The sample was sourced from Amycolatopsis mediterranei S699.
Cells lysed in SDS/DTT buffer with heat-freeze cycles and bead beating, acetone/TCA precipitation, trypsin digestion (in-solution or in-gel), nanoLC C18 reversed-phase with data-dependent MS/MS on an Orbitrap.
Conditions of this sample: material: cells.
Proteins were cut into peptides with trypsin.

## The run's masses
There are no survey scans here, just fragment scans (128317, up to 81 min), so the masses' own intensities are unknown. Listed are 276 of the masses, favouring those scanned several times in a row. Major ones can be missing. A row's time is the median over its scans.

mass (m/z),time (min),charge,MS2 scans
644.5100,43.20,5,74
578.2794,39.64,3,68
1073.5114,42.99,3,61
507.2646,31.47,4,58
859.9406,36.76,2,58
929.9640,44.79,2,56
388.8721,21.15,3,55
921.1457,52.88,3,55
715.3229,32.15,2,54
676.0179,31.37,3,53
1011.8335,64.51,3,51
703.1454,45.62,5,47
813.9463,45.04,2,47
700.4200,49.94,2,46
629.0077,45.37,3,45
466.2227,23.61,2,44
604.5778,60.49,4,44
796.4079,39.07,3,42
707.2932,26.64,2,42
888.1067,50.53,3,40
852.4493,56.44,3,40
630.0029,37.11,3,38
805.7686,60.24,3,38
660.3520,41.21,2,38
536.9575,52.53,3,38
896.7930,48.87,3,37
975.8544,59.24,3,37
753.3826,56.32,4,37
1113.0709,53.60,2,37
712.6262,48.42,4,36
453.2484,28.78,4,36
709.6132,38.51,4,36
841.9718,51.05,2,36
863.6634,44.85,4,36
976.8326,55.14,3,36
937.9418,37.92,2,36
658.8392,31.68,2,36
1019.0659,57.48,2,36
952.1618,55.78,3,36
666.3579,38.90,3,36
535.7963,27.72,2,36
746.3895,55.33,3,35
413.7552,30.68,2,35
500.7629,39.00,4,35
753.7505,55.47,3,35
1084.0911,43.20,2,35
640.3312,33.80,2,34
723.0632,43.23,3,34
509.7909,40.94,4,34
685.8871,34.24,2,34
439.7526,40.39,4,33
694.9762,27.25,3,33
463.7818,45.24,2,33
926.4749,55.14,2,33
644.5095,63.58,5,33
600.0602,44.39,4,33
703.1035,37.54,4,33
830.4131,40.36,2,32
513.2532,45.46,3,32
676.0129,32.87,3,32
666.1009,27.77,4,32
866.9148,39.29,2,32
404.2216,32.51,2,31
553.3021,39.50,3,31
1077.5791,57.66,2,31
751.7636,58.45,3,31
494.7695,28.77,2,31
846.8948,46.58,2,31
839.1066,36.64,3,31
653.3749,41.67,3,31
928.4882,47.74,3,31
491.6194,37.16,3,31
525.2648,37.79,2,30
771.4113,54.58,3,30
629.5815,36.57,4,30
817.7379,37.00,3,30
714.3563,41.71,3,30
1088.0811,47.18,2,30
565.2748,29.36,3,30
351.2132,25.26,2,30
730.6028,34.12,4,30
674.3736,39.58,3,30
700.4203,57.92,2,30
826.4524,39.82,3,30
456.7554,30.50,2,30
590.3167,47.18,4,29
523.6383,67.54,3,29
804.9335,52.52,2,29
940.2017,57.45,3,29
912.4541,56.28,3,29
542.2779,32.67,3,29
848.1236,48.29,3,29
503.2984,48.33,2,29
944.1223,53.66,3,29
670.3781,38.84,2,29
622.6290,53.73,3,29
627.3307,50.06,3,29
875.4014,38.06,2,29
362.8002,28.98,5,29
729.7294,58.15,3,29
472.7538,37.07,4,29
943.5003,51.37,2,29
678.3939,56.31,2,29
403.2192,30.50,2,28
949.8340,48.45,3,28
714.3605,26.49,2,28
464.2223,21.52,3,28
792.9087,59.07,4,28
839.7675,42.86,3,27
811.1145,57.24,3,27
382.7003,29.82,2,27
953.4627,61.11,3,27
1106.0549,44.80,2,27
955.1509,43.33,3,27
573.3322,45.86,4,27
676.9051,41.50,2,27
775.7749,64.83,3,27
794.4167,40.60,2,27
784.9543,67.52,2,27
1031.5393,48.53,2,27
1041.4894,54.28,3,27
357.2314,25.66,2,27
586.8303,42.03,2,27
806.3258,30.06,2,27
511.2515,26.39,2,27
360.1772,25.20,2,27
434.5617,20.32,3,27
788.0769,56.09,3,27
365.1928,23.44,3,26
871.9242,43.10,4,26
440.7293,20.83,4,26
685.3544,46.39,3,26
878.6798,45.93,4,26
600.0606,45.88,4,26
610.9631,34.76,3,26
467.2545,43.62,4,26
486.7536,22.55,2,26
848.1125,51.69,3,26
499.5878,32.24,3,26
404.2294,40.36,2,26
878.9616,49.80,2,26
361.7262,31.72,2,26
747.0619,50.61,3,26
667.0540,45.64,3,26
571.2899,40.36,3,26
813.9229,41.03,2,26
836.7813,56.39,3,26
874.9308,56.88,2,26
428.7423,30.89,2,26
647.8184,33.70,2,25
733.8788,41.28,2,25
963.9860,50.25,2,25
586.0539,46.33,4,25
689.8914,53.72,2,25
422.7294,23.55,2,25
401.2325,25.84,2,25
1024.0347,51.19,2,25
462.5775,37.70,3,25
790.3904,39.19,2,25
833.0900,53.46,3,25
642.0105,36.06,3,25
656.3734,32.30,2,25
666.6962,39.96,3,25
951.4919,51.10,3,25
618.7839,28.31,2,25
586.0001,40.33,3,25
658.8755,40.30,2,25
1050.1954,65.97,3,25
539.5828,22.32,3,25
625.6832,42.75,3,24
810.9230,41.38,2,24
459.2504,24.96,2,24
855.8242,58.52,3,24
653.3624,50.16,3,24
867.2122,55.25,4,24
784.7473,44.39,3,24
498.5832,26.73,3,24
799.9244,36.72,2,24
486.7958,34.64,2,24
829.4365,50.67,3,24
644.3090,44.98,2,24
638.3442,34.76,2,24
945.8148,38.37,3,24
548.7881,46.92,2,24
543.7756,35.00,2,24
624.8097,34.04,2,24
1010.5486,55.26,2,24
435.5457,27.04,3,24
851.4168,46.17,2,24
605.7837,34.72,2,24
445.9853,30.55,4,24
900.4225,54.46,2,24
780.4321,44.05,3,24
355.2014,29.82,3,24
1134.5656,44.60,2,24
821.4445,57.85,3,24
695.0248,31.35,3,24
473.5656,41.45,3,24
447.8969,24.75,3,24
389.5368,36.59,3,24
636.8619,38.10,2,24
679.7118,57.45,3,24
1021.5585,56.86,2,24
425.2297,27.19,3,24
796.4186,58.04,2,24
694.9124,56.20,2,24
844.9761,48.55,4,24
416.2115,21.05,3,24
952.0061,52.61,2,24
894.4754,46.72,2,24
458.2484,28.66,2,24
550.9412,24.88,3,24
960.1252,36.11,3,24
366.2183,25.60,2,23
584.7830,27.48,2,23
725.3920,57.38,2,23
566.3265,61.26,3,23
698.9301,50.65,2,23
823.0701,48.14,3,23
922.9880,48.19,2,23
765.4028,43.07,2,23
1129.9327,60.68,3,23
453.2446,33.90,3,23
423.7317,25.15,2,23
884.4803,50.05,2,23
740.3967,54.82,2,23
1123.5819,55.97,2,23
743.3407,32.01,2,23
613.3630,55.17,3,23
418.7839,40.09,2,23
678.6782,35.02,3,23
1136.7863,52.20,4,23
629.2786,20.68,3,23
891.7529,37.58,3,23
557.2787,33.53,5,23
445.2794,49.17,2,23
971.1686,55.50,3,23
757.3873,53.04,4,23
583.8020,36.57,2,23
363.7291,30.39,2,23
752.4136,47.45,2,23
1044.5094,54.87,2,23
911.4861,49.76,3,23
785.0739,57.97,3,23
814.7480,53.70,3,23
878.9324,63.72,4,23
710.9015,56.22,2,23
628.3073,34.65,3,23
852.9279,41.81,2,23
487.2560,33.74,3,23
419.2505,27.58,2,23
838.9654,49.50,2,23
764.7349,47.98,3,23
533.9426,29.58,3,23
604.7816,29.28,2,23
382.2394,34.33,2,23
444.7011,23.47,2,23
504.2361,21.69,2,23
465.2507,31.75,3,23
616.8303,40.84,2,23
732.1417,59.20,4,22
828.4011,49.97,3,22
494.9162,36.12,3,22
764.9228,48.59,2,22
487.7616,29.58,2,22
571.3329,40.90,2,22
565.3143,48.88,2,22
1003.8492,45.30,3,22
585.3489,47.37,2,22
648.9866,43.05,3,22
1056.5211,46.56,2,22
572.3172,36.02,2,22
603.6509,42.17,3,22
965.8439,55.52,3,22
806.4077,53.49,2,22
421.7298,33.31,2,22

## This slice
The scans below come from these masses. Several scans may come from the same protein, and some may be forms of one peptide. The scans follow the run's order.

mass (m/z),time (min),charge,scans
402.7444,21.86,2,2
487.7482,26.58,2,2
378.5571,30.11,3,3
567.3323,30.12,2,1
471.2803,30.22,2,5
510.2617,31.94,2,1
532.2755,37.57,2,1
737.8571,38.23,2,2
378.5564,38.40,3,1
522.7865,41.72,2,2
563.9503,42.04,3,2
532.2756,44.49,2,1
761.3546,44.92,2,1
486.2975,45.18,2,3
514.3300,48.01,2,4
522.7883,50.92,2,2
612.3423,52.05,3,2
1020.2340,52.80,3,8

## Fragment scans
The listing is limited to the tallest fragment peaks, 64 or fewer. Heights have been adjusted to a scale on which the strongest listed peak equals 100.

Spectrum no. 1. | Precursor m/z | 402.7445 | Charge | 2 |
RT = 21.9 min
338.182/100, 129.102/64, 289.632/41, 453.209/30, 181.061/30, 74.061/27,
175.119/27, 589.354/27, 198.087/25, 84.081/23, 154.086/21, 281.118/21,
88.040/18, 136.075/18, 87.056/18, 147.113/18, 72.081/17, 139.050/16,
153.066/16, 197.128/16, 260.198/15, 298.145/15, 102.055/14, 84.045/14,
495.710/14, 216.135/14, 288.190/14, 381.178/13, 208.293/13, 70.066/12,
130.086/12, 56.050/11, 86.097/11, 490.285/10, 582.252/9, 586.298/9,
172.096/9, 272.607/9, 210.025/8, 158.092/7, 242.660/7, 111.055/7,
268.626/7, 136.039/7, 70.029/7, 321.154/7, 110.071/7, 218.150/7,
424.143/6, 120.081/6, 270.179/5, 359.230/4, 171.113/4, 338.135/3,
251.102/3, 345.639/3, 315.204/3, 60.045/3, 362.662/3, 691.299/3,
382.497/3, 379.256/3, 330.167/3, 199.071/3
Candidate peptides: {"SKVTELK": "highly likely"}
Protein: DNA topoisomerase 1 (topA, A0A9R0P769)
Fragment annotation:
y1-18 129.102
Imm-T 74.061
y5 589.354
Imm-K-17 84.081
y1 147.113
Imm-V 72.081
y2 260.198
Imm-E 102.055
Imm-E-18 84.045
b2 216.135
y1-17 130.086
Imm-L/I 86.097
y4 490.285
y6^2+ 359.230
b3 315.204
a1 60.045

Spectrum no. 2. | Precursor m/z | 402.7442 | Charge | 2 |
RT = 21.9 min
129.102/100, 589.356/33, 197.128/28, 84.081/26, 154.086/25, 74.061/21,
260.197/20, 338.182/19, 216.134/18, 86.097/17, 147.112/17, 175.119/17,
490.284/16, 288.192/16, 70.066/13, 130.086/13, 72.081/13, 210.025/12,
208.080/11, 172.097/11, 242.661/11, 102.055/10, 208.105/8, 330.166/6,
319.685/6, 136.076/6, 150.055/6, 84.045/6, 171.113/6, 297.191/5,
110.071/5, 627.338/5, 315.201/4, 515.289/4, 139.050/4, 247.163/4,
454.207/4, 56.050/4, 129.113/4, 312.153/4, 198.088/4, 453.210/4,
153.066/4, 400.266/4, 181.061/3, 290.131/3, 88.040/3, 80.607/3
The same precursor as scan 1 and at about the same time. The peaks in common include scan 1's b2, b3, y1, y2, y4 and y5.
Candidate peptides: {"SKVTELK": "highly likely"}
Protein: DNA topoisomerase 1 (topA, A0A9R0P769)
Fragment annotation:
y1-18 129.102
y5 589.356
Imm-K-17 84.081
Imm-T 74.061
y2 260.197
b2 216.134
Imm-L/I 86.097
y1 147.112
y4 490.284
y1-17 130.086
Imm-V 72.081
Imm-E 102.055
internal-VTE 330.166
Imm-E-18 84.045
b3-18 297.191
b3 315.201
internal-VTE-18 312.153

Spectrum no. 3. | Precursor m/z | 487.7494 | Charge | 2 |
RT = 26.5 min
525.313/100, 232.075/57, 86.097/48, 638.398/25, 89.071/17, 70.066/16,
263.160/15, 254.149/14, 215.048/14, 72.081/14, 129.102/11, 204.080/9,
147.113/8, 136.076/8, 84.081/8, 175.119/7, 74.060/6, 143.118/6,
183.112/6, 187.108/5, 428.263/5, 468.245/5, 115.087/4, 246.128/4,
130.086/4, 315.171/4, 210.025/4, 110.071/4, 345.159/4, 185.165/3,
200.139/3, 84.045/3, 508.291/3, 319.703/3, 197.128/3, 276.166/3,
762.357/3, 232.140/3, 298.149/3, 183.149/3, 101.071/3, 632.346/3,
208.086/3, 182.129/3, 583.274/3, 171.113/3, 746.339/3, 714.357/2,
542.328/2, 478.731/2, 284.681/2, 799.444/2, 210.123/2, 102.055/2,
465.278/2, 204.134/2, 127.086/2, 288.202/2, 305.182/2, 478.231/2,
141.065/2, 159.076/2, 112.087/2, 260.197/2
Candidate peptides: unidentified

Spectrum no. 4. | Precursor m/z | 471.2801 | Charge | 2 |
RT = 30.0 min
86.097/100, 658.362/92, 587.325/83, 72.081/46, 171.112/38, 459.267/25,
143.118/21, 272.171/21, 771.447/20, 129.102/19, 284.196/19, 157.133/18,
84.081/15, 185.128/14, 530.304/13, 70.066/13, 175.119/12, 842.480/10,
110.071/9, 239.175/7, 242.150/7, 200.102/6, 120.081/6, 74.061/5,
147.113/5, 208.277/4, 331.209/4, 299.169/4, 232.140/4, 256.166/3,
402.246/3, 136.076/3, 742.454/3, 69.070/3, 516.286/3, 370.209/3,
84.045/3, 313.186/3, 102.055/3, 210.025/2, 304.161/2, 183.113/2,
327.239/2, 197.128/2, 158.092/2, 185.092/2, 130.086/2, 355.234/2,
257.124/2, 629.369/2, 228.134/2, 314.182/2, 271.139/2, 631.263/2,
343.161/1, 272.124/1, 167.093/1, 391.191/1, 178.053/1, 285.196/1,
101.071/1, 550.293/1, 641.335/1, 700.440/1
Candidate peptides: {"VAIAGAGAVGR": "almost certain"}
Protein: Trk system potassium uptake protein TrkA (RAM_13270, A0A9R0U7Y0)
Fragment annotation:
Imm-L/I 86.097
y8 658.362
y7 587.325
Imm-V 72.081
b2 171.112
y5 459.267
a2 143.118
y9 771.447
b3 284.196
internal-AI-28 157.133
internal-AI 185.128
y6 530.304
y1 175.119
y10 842.480
internal-IAG 242.150
internal-AGA 200.102
y3 331.209
internal-AGAV 299.169
y2 232.140
internal-AIA 256.166
y4 402.246
internal-AIAG 313.186
a4 327.239
y1-17 158.092
b4 355.234
internal-AGAG 257.124
internal-GAV 228.134
y3-17 314.182
y8-17 641.335

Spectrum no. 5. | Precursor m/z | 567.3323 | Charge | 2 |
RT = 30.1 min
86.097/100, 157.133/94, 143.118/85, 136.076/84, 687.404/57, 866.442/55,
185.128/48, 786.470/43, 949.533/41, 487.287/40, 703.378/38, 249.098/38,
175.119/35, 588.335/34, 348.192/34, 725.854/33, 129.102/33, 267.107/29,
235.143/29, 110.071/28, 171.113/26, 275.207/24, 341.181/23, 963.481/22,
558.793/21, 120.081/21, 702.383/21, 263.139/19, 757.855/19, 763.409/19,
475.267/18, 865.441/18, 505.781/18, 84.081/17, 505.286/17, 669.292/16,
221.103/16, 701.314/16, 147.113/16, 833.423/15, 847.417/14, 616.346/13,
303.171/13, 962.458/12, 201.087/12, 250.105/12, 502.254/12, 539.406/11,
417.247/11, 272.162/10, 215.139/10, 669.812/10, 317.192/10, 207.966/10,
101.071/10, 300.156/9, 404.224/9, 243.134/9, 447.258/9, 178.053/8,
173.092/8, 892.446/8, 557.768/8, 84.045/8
Candidate peptides: {"ALYVVTPDKK": "almost certain"}
Protein: DNA topoisomerase 1 (topA, A0A9R0P769)
Fragment annotation:
Imm-L/I 86.097
a2 157.133
Imm-Y 136.076
y6 687.404
b2 185.128
y7 786.470
y8 949.533
y4 487.287
y5 588.335
b3 348.192
y1-18 129.102
y2 275.207
internal-PDK 341.181
y8^2+ 475.267
Imm-K-17 84.081
y1 147.113
b4 447.258

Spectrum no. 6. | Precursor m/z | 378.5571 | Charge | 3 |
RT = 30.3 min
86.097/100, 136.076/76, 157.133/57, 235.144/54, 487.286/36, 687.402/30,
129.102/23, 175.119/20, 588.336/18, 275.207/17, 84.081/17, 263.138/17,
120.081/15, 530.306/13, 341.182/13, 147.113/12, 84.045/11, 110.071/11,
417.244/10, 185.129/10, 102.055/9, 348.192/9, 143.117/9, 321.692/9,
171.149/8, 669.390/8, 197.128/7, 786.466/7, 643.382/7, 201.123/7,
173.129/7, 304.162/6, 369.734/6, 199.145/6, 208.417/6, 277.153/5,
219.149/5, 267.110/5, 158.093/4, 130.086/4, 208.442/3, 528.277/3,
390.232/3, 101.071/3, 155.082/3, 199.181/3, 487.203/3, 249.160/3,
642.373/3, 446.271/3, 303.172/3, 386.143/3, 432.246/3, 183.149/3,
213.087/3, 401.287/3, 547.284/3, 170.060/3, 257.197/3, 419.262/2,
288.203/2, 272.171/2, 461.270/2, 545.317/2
Same neutral mass as scan 5, in a different charge state and at about the same time. Shared peaks include scan 5's b2, b3, y1, y2, y4, y5, y6 and y7.
Candidate peptides: {"ALYVVTPDKK": "almost certain"}
Protein: DNA topoisomerase 1 (topA, A0A9R0P769)
Fragment annotation:
Imm-L/I 86.097
Imm-Y 136.076
a2 157.133
y4-18^2+ 235.144
y4 487.286
y6 687.402
y1-18 129.102
y5 588.336
y2 275.207
Imm-K-17 84.081
internal-YV 263.138
internal-PDK 341.182
y1 147.113
b2 185.129
b3 348.192
internal-VV-28 171.149
y6-18 669.390
y7 786.466
internal-VT 201.123
internal-VT-28 173.129
internal-VV 199.145
internal-LY 277.153
y1-17 130.086
y3 390.232
internal-LY-28 249.160
internal-PD 213.087
y2-18 257.197

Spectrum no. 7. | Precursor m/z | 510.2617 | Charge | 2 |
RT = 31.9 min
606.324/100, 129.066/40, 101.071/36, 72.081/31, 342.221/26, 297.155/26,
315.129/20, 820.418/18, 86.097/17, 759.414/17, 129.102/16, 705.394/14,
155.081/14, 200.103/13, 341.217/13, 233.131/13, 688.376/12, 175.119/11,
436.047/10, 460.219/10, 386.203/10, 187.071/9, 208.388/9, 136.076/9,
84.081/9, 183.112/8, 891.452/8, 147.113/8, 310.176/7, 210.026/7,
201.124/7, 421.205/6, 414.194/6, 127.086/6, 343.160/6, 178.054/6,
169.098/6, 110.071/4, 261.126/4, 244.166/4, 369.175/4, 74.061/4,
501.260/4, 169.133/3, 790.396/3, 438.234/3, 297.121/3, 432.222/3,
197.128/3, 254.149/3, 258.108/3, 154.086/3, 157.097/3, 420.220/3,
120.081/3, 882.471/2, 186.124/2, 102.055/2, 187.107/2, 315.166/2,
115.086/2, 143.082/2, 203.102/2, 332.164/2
Candidate peptides: {"GAADVPAQYK": "almost certain"}
Protein: DNA topoisomerase 1 (topA, A0A9R0P769)
Fragment annotation:
y5 606.324
b2 129.066
a2 101.071
Imm-V 72.081
internal-PAQ 297.155
b4 315.129
y7 820.418
y1-18 129.102
y6 705.394
b3 200.103
internal-PAQY 460.219
a5 386.203
internal-AD 187.071
Imm-Y 136.076
Imm-K-17 84.081
y8 891.452
y1 147.113
y2 310.176
y3-17 421.205
b5 414.194
internal-PA 169.098
prec-18^2+ 501.260
internal-VP-28 169.133
y3 438.234
b4-18 297.121
internal-VP 197.128
internal-AAD 258.108
internal-AA-28 115.086
internal-AA 143.082

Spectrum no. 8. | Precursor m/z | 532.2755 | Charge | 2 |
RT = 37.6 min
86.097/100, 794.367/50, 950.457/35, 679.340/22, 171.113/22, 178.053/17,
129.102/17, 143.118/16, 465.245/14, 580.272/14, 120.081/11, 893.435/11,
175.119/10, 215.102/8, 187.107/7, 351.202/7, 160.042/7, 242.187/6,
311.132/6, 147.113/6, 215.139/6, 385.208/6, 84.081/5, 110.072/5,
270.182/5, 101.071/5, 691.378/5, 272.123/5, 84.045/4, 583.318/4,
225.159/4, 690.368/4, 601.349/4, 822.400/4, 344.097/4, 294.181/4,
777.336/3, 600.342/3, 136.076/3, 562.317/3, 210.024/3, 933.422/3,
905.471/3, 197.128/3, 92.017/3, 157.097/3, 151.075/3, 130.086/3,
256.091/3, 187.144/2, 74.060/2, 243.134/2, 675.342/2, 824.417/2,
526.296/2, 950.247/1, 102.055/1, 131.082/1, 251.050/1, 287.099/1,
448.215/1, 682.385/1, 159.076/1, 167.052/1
Candidate peptides: {"LGVDVDNGFK": "almost certain"}
Protein: DNA topoisomerase 1 (topA, A0A9R0P769)
Fragment annotation:
Imm-L/I 86.097
y7 794.367
y9 950.457
y6 679.340
b2 171.113
y1-18 129.102
a2 143.118
y4 465.245
y5 580.272
Imm-F 120.081
y8 893.435
internal-VD 215.102
internal-VD-28 187.107
y3 351.202
a3 242.187
y1 147.113
b4 385.208
Imm-K-17 84.081
b3 270.182
internal-GVD 272.123
y2 294.181
y7-17 777.336
y9-17 933.422
internal-GV 157.097
y1-17 130.086
internal-DNG 287.099
y4-17 448.215

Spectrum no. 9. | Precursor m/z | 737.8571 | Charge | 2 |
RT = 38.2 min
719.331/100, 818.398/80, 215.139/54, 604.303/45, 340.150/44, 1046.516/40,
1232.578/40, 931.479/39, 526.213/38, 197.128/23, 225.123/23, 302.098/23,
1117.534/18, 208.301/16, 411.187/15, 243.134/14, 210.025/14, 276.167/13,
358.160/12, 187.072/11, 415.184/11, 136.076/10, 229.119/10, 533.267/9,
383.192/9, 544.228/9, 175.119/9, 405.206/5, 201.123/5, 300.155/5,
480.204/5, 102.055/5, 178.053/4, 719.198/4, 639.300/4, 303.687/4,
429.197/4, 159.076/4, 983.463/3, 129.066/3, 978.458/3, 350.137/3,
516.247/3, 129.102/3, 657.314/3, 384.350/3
Candidate peptides: {"ELDADLVDAQETR": "almost certain"}
Protein: DNA topoisomerase 1 (topA, A0A9R0P769)
Fragment annotation:
y6 719.331
y7 818.398
a2 215.139
y5 604.303
b3-18 340.150
y9 1046.516
y11 1232.578
y8 931.479
b5-18 526.213
b2-18 225.123
internal-DAD 302.098
y10 1117.534
b4-18 411.187
b2 243.134
y2 276.167
b3 358.160
internal-DA 187.072
internal-LDAD 415.184
internal-LD 229.119
y4 533.267
b5 544.228
y1 175.119
y3 405.206
internal-LD-28 201.123
internal-LDA 300.155
a1 102.055
b6-18 639.300
b4 429.197
internal-DA-28 159.076
y4-17 516.247
b6 657.314

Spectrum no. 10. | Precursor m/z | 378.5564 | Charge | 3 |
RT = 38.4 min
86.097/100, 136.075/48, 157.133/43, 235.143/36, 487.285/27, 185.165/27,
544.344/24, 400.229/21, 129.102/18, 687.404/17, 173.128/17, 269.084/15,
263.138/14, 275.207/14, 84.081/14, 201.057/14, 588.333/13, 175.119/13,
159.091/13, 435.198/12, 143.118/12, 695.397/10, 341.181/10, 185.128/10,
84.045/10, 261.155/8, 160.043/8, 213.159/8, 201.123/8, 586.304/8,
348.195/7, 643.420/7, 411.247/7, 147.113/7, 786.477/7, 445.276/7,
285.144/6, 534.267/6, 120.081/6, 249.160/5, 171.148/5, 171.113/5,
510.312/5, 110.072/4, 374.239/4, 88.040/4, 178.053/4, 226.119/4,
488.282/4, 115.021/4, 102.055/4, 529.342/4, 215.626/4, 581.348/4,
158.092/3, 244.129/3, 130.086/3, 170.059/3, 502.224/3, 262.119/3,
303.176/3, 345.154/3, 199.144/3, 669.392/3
The same precursor as scan 6, but 8 min later. Shared peaks include that scan's b2, b3, y1, y2, y4, y5, y6 and y7.
Candidate peptides: {"ALYVVTPDKK": "almost certain"}
Protein: DNA topoisomerase 1 (topA, A0A9R0P769)
Fragment annotation:
Imm-L/I 86.097
Imm-Y 136.075
a2 157.133
y4-18^2+ 235.143
y4 487.285
y1-18 129.102
y6 687.404
internal-VT-28 173.128
internal-YV 263.138
y2 275.207
Imm-K-17 84.081
y5 588.333
internal-PDK 341.181
b2 185.128
internal-VT 201.123
b3 348.195
y1 147.113
y7 786.477
internal-VV-28 171.148
Imm-D 88.040
internal-DK 244.129
y1-17 130.086
internal-VV 199.144
y6-18 669.392

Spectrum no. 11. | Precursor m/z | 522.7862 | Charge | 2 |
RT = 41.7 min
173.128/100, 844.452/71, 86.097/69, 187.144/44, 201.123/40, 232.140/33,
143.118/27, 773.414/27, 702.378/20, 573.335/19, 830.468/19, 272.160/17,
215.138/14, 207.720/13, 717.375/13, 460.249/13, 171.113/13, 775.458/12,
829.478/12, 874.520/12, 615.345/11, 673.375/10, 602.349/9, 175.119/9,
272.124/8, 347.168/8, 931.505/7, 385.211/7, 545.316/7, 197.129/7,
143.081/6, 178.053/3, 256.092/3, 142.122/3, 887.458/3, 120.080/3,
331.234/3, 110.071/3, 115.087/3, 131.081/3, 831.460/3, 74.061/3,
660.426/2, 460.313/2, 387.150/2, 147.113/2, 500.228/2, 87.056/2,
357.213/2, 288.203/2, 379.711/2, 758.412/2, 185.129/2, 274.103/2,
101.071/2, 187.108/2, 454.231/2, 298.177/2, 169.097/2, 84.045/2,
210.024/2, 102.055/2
Candidate peptides: {"SIAAELIDGR": "almost certain"}
Protein: Trk system potassium uptake protein TrkA (RAM_13270, A0A9R0U7Y0)
Fragment annotation:
a2 173.128
y8 844.452
Imm-L/I 86.097
b2 201.123
y2 232.140
y7 773.414
y6 702.378
y5 573.335
b3 272.160
y4 460.249
y1 175.119
internal-AAE 272.124
y3 347.168
internal-AA 143.081
internal-AA-28 115.087
internal-IA 185.129
b5-18 454.231
Imm-E-18 84.045
Imm-E 102.055
Looks chimeric with: AVVDTVSLLK, 2+, precursor 522.82. Ions: y1 147.113, b2 171.113, b4 385.211, y4 460.313, y6 660.426, y7 775.458, y8 874.520

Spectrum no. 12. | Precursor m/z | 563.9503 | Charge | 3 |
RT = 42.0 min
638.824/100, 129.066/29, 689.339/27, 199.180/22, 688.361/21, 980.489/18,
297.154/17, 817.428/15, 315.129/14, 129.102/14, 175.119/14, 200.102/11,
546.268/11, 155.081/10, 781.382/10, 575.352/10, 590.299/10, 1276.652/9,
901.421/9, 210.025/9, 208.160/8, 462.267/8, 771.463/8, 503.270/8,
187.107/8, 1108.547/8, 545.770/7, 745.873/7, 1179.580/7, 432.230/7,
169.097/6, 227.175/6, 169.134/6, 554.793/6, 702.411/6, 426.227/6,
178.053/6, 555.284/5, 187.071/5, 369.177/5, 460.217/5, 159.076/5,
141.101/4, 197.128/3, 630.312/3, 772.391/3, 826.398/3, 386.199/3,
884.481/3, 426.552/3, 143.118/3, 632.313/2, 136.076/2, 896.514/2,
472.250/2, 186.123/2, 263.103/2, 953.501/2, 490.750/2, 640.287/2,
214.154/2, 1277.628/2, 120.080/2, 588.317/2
Relative to scan 7, the neutral mass is about 670.32 Da heavier. Recurring here: that scan's b2, b3 and b4. Shifted by that mass: that scan's y1 to 817.428 (y7 here), y2 to 980.489 (y8 here), y3 to 1108.547 (y9 here), y5 to 1276.652 (y11 here).
Candidate peptides: {"GAADVPAQYKGEAWAR": "almost certain"}
Protein: DNA topoisomerase 1 (topA, A0A9R0P769)
Fragment annotation:
y11^2+ 638.824
b2 129.066
y6 689.339
y12^2+ 688.361
y8 980.489
internal-PAQ 297.154
y7 817.428
b4 315.129
y1 175.119
b3 200.102
y9-17^2+ 546.268
y14^2+ 781.382
y10^2+ 590.299
y11 1276.652
y4 503.270
y9 1108.547
y9-18^2+ 545.770
y13^2+ 745.873
y10 1179.580
y3 432.230
internal-PA 169.097
internal-VP-28 169.134
internal-AD 187.071
internal-PAQY 460.217
internal-AD-28 159.076
internal-PA-28 141.101
internal-VP 197.128
y11-17^2+ 630.312
y14-18^2+ 772.391
y5 632.313
Imm-Y 136.076
internal-KG 186.123
y8^2+ 490.750

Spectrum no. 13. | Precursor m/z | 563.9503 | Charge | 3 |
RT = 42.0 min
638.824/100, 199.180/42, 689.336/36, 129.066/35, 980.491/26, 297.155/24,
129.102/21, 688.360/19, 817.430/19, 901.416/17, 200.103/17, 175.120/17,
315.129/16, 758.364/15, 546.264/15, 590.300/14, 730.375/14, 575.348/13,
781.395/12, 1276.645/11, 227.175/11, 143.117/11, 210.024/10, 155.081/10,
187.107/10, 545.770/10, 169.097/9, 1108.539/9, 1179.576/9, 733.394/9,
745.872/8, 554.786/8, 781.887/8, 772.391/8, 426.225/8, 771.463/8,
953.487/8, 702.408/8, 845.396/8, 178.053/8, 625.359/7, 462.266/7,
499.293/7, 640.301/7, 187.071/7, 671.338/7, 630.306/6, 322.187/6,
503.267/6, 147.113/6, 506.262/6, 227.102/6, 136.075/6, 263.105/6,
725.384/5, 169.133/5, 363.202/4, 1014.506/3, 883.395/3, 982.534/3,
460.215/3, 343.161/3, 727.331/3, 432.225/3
The same precursor as scan 12 and at about the same time. Recurring here: scan 12's y9, y10, y10^2+, y11, y11^2+, y12^2+, y13^2+ and y14^2+.
Candidate peptides: {"GAADVPAQYKGEAWAR": "almost certain"}
Protein: DNA topoisomerase 1 (topA, A0A9R0P769)
Fragment annotation:
y11^2+ 638.824
y6 689.336
b2 129.066
y8 980.491
internal-PAQ 297.155
y12^2+ 688.360
y7 817.430
b3 200.103
y1 175.120
b4 315.129
b15^2+ 758.364
y9-17^2+ 546.264
y10^2+ 590.300
y14^2+ 781.395
y11 1276.645
y9-18^2+ 545.770
internal-PA 169.097
y9 1108.539
y10 1179.576
y13^2+ 745.872
y9^2+ 554.786
y14-18^2+ 772.391
internal-AD 187.071
y11-17^2+ 630.306
y4 503.267
Imm-Y 136.075
internal-PAQY 460.215

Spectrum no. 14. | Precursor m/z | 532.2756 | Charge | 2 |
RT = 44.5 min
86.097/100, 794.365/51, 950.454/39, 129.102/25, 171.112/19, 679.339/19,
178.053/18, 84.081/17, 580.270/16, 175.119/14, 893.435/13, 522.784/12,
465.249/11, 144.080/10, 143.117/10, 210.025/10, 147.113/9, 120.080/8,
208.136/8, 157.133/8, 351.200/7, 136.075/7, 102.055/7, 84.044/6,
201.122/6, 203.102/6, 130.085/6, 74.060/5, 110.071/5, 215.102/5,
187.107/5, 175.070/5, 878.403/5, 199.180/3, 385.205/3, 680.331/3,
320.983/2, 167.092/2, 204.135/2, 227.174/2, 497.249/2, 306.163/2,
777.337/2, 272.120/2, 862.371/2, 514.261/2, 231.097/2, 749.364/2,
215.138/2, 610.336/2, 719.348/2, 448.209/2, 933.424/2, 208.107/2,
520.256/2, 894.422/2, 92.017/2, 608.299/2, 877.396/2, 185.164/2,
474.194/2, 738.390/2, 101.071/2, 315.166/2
Same precursor as scan 8, but 7 min later. The peaks in common include that scan's y1, y3, y4, y5, y6, y7, y8 and y9.
Candidate peptides: {"LGVDVDNGFK": "almost certain"}
Protein: DNA topoisomerase 1 (topA, A0A9R0P769)
Fragment annotation:
Imm-L/I 86.097
y7 794.365
y9 950.454
y1-18 129.102
b2 171.112
y6 679.339
Imm-K-17 84.081
y5 580.270
y8 893.435
y4 465.249
a2 143.117
y1 147.113
Imm-F 120.080
y3 351.200
y1-17 130.085
internal-VD 215.102
internal-VD-28 187.107
b4 385.205
y7-17 777.337
y9-17 933.424

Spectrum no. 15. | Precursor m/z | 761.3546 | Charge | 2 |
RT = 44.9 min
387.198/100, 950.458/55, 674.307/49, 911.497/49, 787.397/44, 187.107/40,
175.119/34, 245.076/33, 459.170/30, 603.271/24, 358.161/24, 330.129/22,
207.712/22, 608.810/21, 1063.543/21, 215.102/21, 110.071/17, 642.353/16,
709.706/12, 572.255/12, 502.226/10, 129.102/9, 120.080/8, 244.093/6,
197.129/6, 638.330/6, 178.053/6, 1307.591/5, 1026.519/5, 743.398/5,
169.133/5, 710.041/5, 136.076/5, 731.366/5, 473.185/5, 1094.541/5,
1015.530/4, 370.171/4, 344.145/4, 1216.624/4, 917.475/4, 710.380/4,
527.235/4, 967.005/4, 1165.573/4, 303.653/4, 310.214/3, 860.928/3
Candidate peptides: {"DVDELYLATDPDR": "almost certain"}
Protein: DNA topoisomerase 1 (topA, A0A9R0P769)
Fragment annotation:
y3 387.198
y8 950.458
y6 674.307
y7 787.397
a2 187.107
y1 175.119
internal-DE 245.076
b4 459.170
y5 603.271
internal-DEL 358.161
b3 330.129
y9 1063.543
b2 215.102
b5 572.255
y4 502.226
Imm-Y 136.076
y3-17 370.171
internal-VDE 344.145

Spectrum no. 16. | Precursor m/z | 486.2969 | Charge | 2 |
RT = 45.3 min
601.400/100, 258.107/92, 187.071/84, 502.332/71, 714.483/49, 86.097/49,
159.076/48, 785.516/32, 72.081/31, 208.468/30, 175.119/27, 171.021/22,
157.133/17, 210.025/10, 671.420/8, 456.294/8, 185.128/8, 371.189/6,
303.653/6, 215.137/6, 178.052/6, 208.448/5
Candidate peptides: {"DAALVTILR": "almost certain"}
Protein: Trk system potassium uptake protein TrkA (RAM_13270, A0A9R0U7Y0)
Fragment annotation:
y5 601.400
b3 258.107
b2 187.071
y4 502.332
y6 714.483
Imm-L/I 86.097
a2 159.076
y7 785.516
Imm-V 72.081
y1 175.119
internal-AL-28 157.133
internal-AL 185.128
b4 371.189
internal-TI 215.137

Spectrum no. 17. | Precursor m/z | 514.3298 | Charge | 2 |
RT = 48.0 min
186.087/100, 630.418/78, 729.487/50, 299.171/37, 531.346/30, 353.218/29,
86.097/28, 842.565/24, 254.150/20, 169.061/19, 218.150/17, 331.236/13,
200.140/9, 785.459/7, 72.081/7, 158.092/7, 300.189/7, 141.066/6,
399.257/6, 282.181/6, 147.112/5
Candidate peptides: {"ANLVVSLLAK": "almost certain"}
Protein: Trk system potassium uptake protein TrkA (RAM_13270, A0A9R0U7Y0)
Fragment annotation:
b2 186.087
y6 630.418
y7 729.487
b3 299.171
y5 531.346
Imm-L/I 86.097
y8 842.565
b2-17 169.061
y2 218.150
y3 331.236
y2-18 200.140
Imm-V 72.081
a2 158.092
internal-VSL 300.189
internal-LVVS 399.257
internal-VSL-18 282.181
y1 147.112

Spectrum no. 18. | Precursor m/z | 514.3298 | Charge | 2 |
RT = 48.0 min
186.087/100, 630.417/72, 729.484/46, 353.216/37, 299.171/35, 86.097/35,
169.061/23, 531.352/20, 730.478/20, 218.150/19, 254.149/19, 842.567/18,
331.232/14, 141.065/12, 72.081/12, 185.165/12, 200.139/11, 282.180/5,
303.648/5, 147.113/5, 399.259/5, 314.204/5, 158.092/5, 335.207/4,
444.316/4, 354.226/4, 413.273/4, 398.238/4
The same precursor as scan 17 and at about the same time. The peaks in common include that scan's b3, y1, y2, y3, y5, y6, y7 and y8.
Candidate peptides: {"ANLVVSLLAK": "almost certain"}
Protein: Trk system potassium uptake protein TrkA (RAM_13270, A0A9R0U7Y0)
Fragment annotation:
b2 186.087
y6 630.417
y7 729.484
b3 299.171
Imm-L/I 86.097
b2-17 169.061
y5 531.352
y2 218.150
y8 842.567
y3 331.232
Imm-V 72.081
y2-18 200.139
y1 147.113
internal-LVVS 399.259
y3-17 314.204
a2 158.092
y4 444.316
y8-17^2+ 413.273
b4 398.238

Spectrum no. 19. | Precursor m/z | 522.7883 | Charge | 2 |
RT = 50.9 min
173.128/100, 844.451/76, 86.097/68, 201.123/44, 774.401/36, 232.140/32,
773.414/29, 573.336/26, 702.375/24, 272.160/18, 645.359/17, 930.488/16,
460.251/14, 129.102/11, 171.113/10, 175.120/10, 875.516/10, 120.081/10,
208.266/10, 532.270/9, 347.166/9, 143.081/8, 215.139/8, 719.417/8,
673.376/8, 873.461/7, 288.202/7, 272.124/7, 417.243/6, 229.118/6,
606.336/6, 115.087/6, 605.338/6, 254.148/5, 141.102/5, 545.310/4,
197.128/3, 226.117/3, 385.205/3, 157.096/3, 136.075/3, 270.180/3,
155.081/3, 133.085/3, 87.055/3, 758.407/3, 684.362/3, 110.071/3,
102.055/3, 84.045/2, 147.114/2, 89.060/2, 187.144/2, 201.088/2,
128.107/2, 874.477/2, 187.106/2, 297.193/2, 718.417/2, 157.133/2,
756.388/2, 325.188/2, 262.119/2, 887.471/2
Same precursor as scan 11, but 9 min later. Recurring here: that scan's y1, y2, y3, y4, y5, y6, y7 and y8.
Candidate peptides: {"SIAAELIDGR": "almost certain"}
Protein: Trk system potassium uptake protein TrkA (RAM_13270, A0A9R0U7Y0)
Fragment annotation:
a2 173.128
y8 844.451
Imm-L/I 86.097
b2 201.123
y2 232.140
y7 773.414
y5 573.336
y6 702.375
b3 272.160
y4 460.251
y1 175.120
y3 347.166
internal-AA 143.081
internal-AAE 272.124
internal-ID 229.118
internal-AA-28 115.087
b3-18 254.148
internal-IAAE 385.205
y6-18 684.362
Imm-E 102.055
Imm-E-18 84.045
internal-AE 201.088
y7-17 756.388
b4-18 325.188

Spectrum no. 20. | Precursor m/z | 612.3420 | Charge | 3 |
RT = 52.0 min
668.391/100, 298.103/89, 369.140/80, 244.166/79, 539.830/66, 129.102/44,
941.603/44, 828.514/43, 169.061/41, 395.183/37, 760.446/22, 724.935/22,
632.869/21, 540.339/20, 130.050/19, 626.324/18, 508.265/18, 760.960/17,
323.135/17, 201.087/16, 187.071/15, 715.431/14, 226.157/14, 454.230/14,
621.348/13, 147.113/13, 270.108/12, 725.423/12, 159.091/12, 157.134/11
Candidate peptides: {"EGEAIAWHLLETLKPK": "almost certain"}
Protein: DNA topoisomerase 1 (topA, A0A9R0P769)
Fragment annotation:
y11^2+ 668.391
b3-18 298.103
b4-18 369.140
y2 244.166
y9^2+ 539.830
y1-18 129.102
y8 941.603
y7 828.514
b2-18 169.061
internal-AWH 395.183
y13^2+ 760.446
y12^2+ 724.935
y10^2+ 632.869
internal-IAWH 508.265
internal-EA 201.087
b2 187.071
y6 715.431
y1 147.113
Imm-W 159.091

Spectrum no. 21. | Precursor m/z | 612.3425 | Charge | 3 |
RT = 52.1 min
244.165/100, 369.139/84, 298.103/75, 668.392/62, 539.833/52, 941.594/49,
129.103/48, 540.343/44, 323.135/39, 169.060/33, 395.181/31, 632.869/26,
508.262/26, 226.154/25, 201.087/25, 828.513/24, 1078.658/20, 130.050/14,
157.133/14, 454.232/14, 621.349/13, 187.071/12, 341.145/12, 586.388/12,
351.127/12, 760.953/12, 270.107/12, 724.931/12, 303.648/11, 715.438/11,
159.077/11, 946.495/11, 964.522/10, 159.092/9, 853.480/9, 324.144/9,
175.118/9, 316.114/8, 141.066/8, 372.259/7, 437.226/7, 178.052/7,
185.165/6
Same precursor as scan 20 and at about the same time. The peaks in common include that scan's y2, y6, y7, y8, y9^2+, y10^2+, y11^2+ and y12^2+.
Candidate peptides: {"EGEAIAWHLLETLKPK": "almost certain"}
Protein: DNA topoisomerase 1 (topA, A0A9R0P769)
Fragment annotation:
y2 244.165
b4-18 369.139
b3-18 298.103
y11^2+ 668.392
y9^2+ 539.833
y8 941.594
y1-18 129.103
b2-18 169.060
internal-AWH 395.181
y10^2+ 632.869
internal-IAWH 508.262
y2-18 226.154
internal-EA 201.087
y7 828.513
y9 1078.658
b2 187.071
y5 586.388
y12^2+ 724.931
y6 715.438
a2 159.077
Imm-W 159.092
y15^2+ 853.480
internal-WH 324.144
b3 316.114
y3 372.259
internal-WHL 437.226

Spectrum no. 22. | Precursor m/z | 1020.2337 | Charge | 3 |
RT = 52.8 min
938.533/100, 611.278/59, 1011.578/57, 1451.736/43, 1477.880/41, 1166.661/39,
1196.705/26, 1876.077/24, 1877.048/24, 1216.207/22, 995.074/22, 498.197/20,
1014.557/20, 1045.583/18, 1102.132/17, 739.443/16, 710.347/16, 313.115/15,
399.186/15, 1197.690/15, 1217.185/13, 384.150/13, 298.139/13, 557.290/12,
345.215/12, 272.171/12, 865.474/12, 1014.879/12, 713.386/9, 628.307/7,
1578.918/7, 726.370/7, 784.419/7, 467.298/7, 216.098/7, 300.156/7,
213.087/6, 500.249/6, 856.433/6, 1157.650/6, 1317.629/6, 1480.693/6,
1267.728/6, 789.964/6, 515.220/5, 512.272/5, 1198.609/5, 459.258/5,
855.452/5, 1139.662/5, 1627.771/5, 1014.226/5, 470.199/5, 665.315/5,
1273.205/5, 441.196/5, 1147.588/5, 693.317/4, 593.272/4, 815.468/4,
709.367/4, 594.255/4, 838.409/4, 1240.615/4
Candidate peptides: {"QSNANLVELTLPAETPLAGKPVSELTLPR": "almost certain"}
Protein: Trk system potassium uptake protein TrkA (RAM_13270, A0A9R0U7Y0)
Fragment annotation:
y18^2+ 938.533
b6-17 611.278
y9 1011.578
y14 1477.880
y22^2+ 1166.661
y11 1196.705
y18 1876.077
y23^2+ 1216.207
y19^2+ 995.074
b5-17 498.197
prec-17^3+ 1014.557
y20^2+ 1045.583
y21^2+ 1102.132
y14^2+ 739.443
b7-17 710.347
b3-17 313.115
internal-PAET 399.186
b4-17 384.150
internal-PAE 298.139
y2 272.171
b6 628.307
y15 1578.918
internal-PLAGK 467.298
b2 216.098
y22-18^2+ 1157.650
y12 1267.728
y15^2+ 789.964
b5 515.220
y10 1139.662
prec-18^3+ 1014.226
y7 815.468
b7-18 709.367
b8-18 838.409
Looks chimeric with: AVEIFYDDDADLSIIQGR, 2+, precursor 1020.50. Ions: b3 300.156, y12 1317.629, y13 1480.693, y14 1627.771

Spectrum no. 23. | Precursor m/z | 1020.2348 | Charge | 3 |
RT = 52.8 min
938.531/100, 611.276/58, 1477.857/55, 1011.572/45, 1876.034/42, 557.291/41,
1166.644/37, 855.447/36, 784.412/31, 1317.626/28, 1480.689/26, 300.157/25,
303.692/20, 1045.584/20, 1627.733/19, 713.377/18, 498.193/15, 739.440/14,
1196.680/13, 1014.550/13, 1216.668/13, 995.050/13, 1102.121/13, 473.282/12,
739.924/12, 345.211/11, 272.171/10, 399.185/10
Same precursor as scan 22 and at about the same time. Recurring here: scan 22's y9, y11, y14, y14^2+, y18^2+, y20^2+, y21^2+ and y22^2+.
Candidate peptides: {"QSNANLVELTLPAETPLAGKPVSELTLPR": "highly likely"}
Protein: Trk system potassium uptake protein TrkA (RAM_13270, A0A9R0U7Y0)
Fragment annotation:
y18^2+ 938.531
b6-17 611.276
y14 1477.857
y9 1011.572
y18 1876.034
y22^2+ 1166.644
y20^2+ 1045.584
b5-17 498.193
y14^2+ 739.440
y11 1196.680
prec-17^3+ 1014.550
y19^2+ 995.050
y21^2+ 1102.121
y2 272.171
internal-PAET 399.185

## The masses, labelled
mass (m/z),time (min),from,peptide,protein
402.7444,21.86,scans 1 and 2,SKVTELK,topA
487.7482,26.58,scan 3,not assigned,-
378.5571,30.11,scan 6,ALYVVTPDKK,topA
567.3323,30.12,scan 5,ALYVVTPDKK,topA
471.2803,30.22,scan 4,VAIAGAGAVGR,Trk system potassium uptake protein TrkA (A0A9R0U7Y0)
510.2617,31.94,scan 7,GAADVPAQYK,topA
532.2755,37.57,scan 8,LGVDVDNGFK,topA
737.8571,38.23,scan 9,ELDADLVDAQETR,topA
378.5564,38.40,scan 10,ALYVVTPDKK,topA
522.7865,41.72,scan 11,SIAAELIDGR,Trk system potassium uptake protein TrkA (A0A9R0U7Y0)
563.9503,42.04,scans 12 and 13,GAADVPAQYKGEAWAR,topA
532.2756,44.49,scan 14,LGVDVDNGFK,topA
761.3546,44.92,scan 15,DVDELYLATDPDR,topA
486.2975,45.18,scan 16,DAALVTILR,Trk system potassium uptake protein TrkA (A0A9R0U7Y0)
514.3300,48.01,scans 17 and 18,ANLVVSLLAK,Trk system potassium uptake protein TrkA (A0A9R0U7Y0)
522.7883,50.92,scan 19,SIAAELIDGR,Trk system potassium uptake protein TrkA (A0A9R0U7Y0)
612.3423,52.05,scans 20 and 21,EGEAIAWHLLETLKPK,topA
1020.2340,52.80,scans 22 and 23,QSNANLVELTLPAETPLAGKPVSELTLPR,Trk system potassium uptake protein TrkA (A0A9R0U7Y0)

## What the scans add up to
- Scans 1, 2, 5, 6, 7, 8, 9, 10, 12, 13, 14, 15, 20 and 21: 8 peptides of DNA topoisomerase 1 (topA, A0A9R0P769). These scans cover residues 57-99, 104-132 and 157-169 of its 951 residues.
- Scans 4, 11, 16, 17, 18, 19, 22 and 23: 5 peptides of Trk system potassium uptake protein TrkA (RAM_13270, A0A9R0U7Y0). These scans cover residues 3-23, 77-86 and 144-181 of its 218 residues.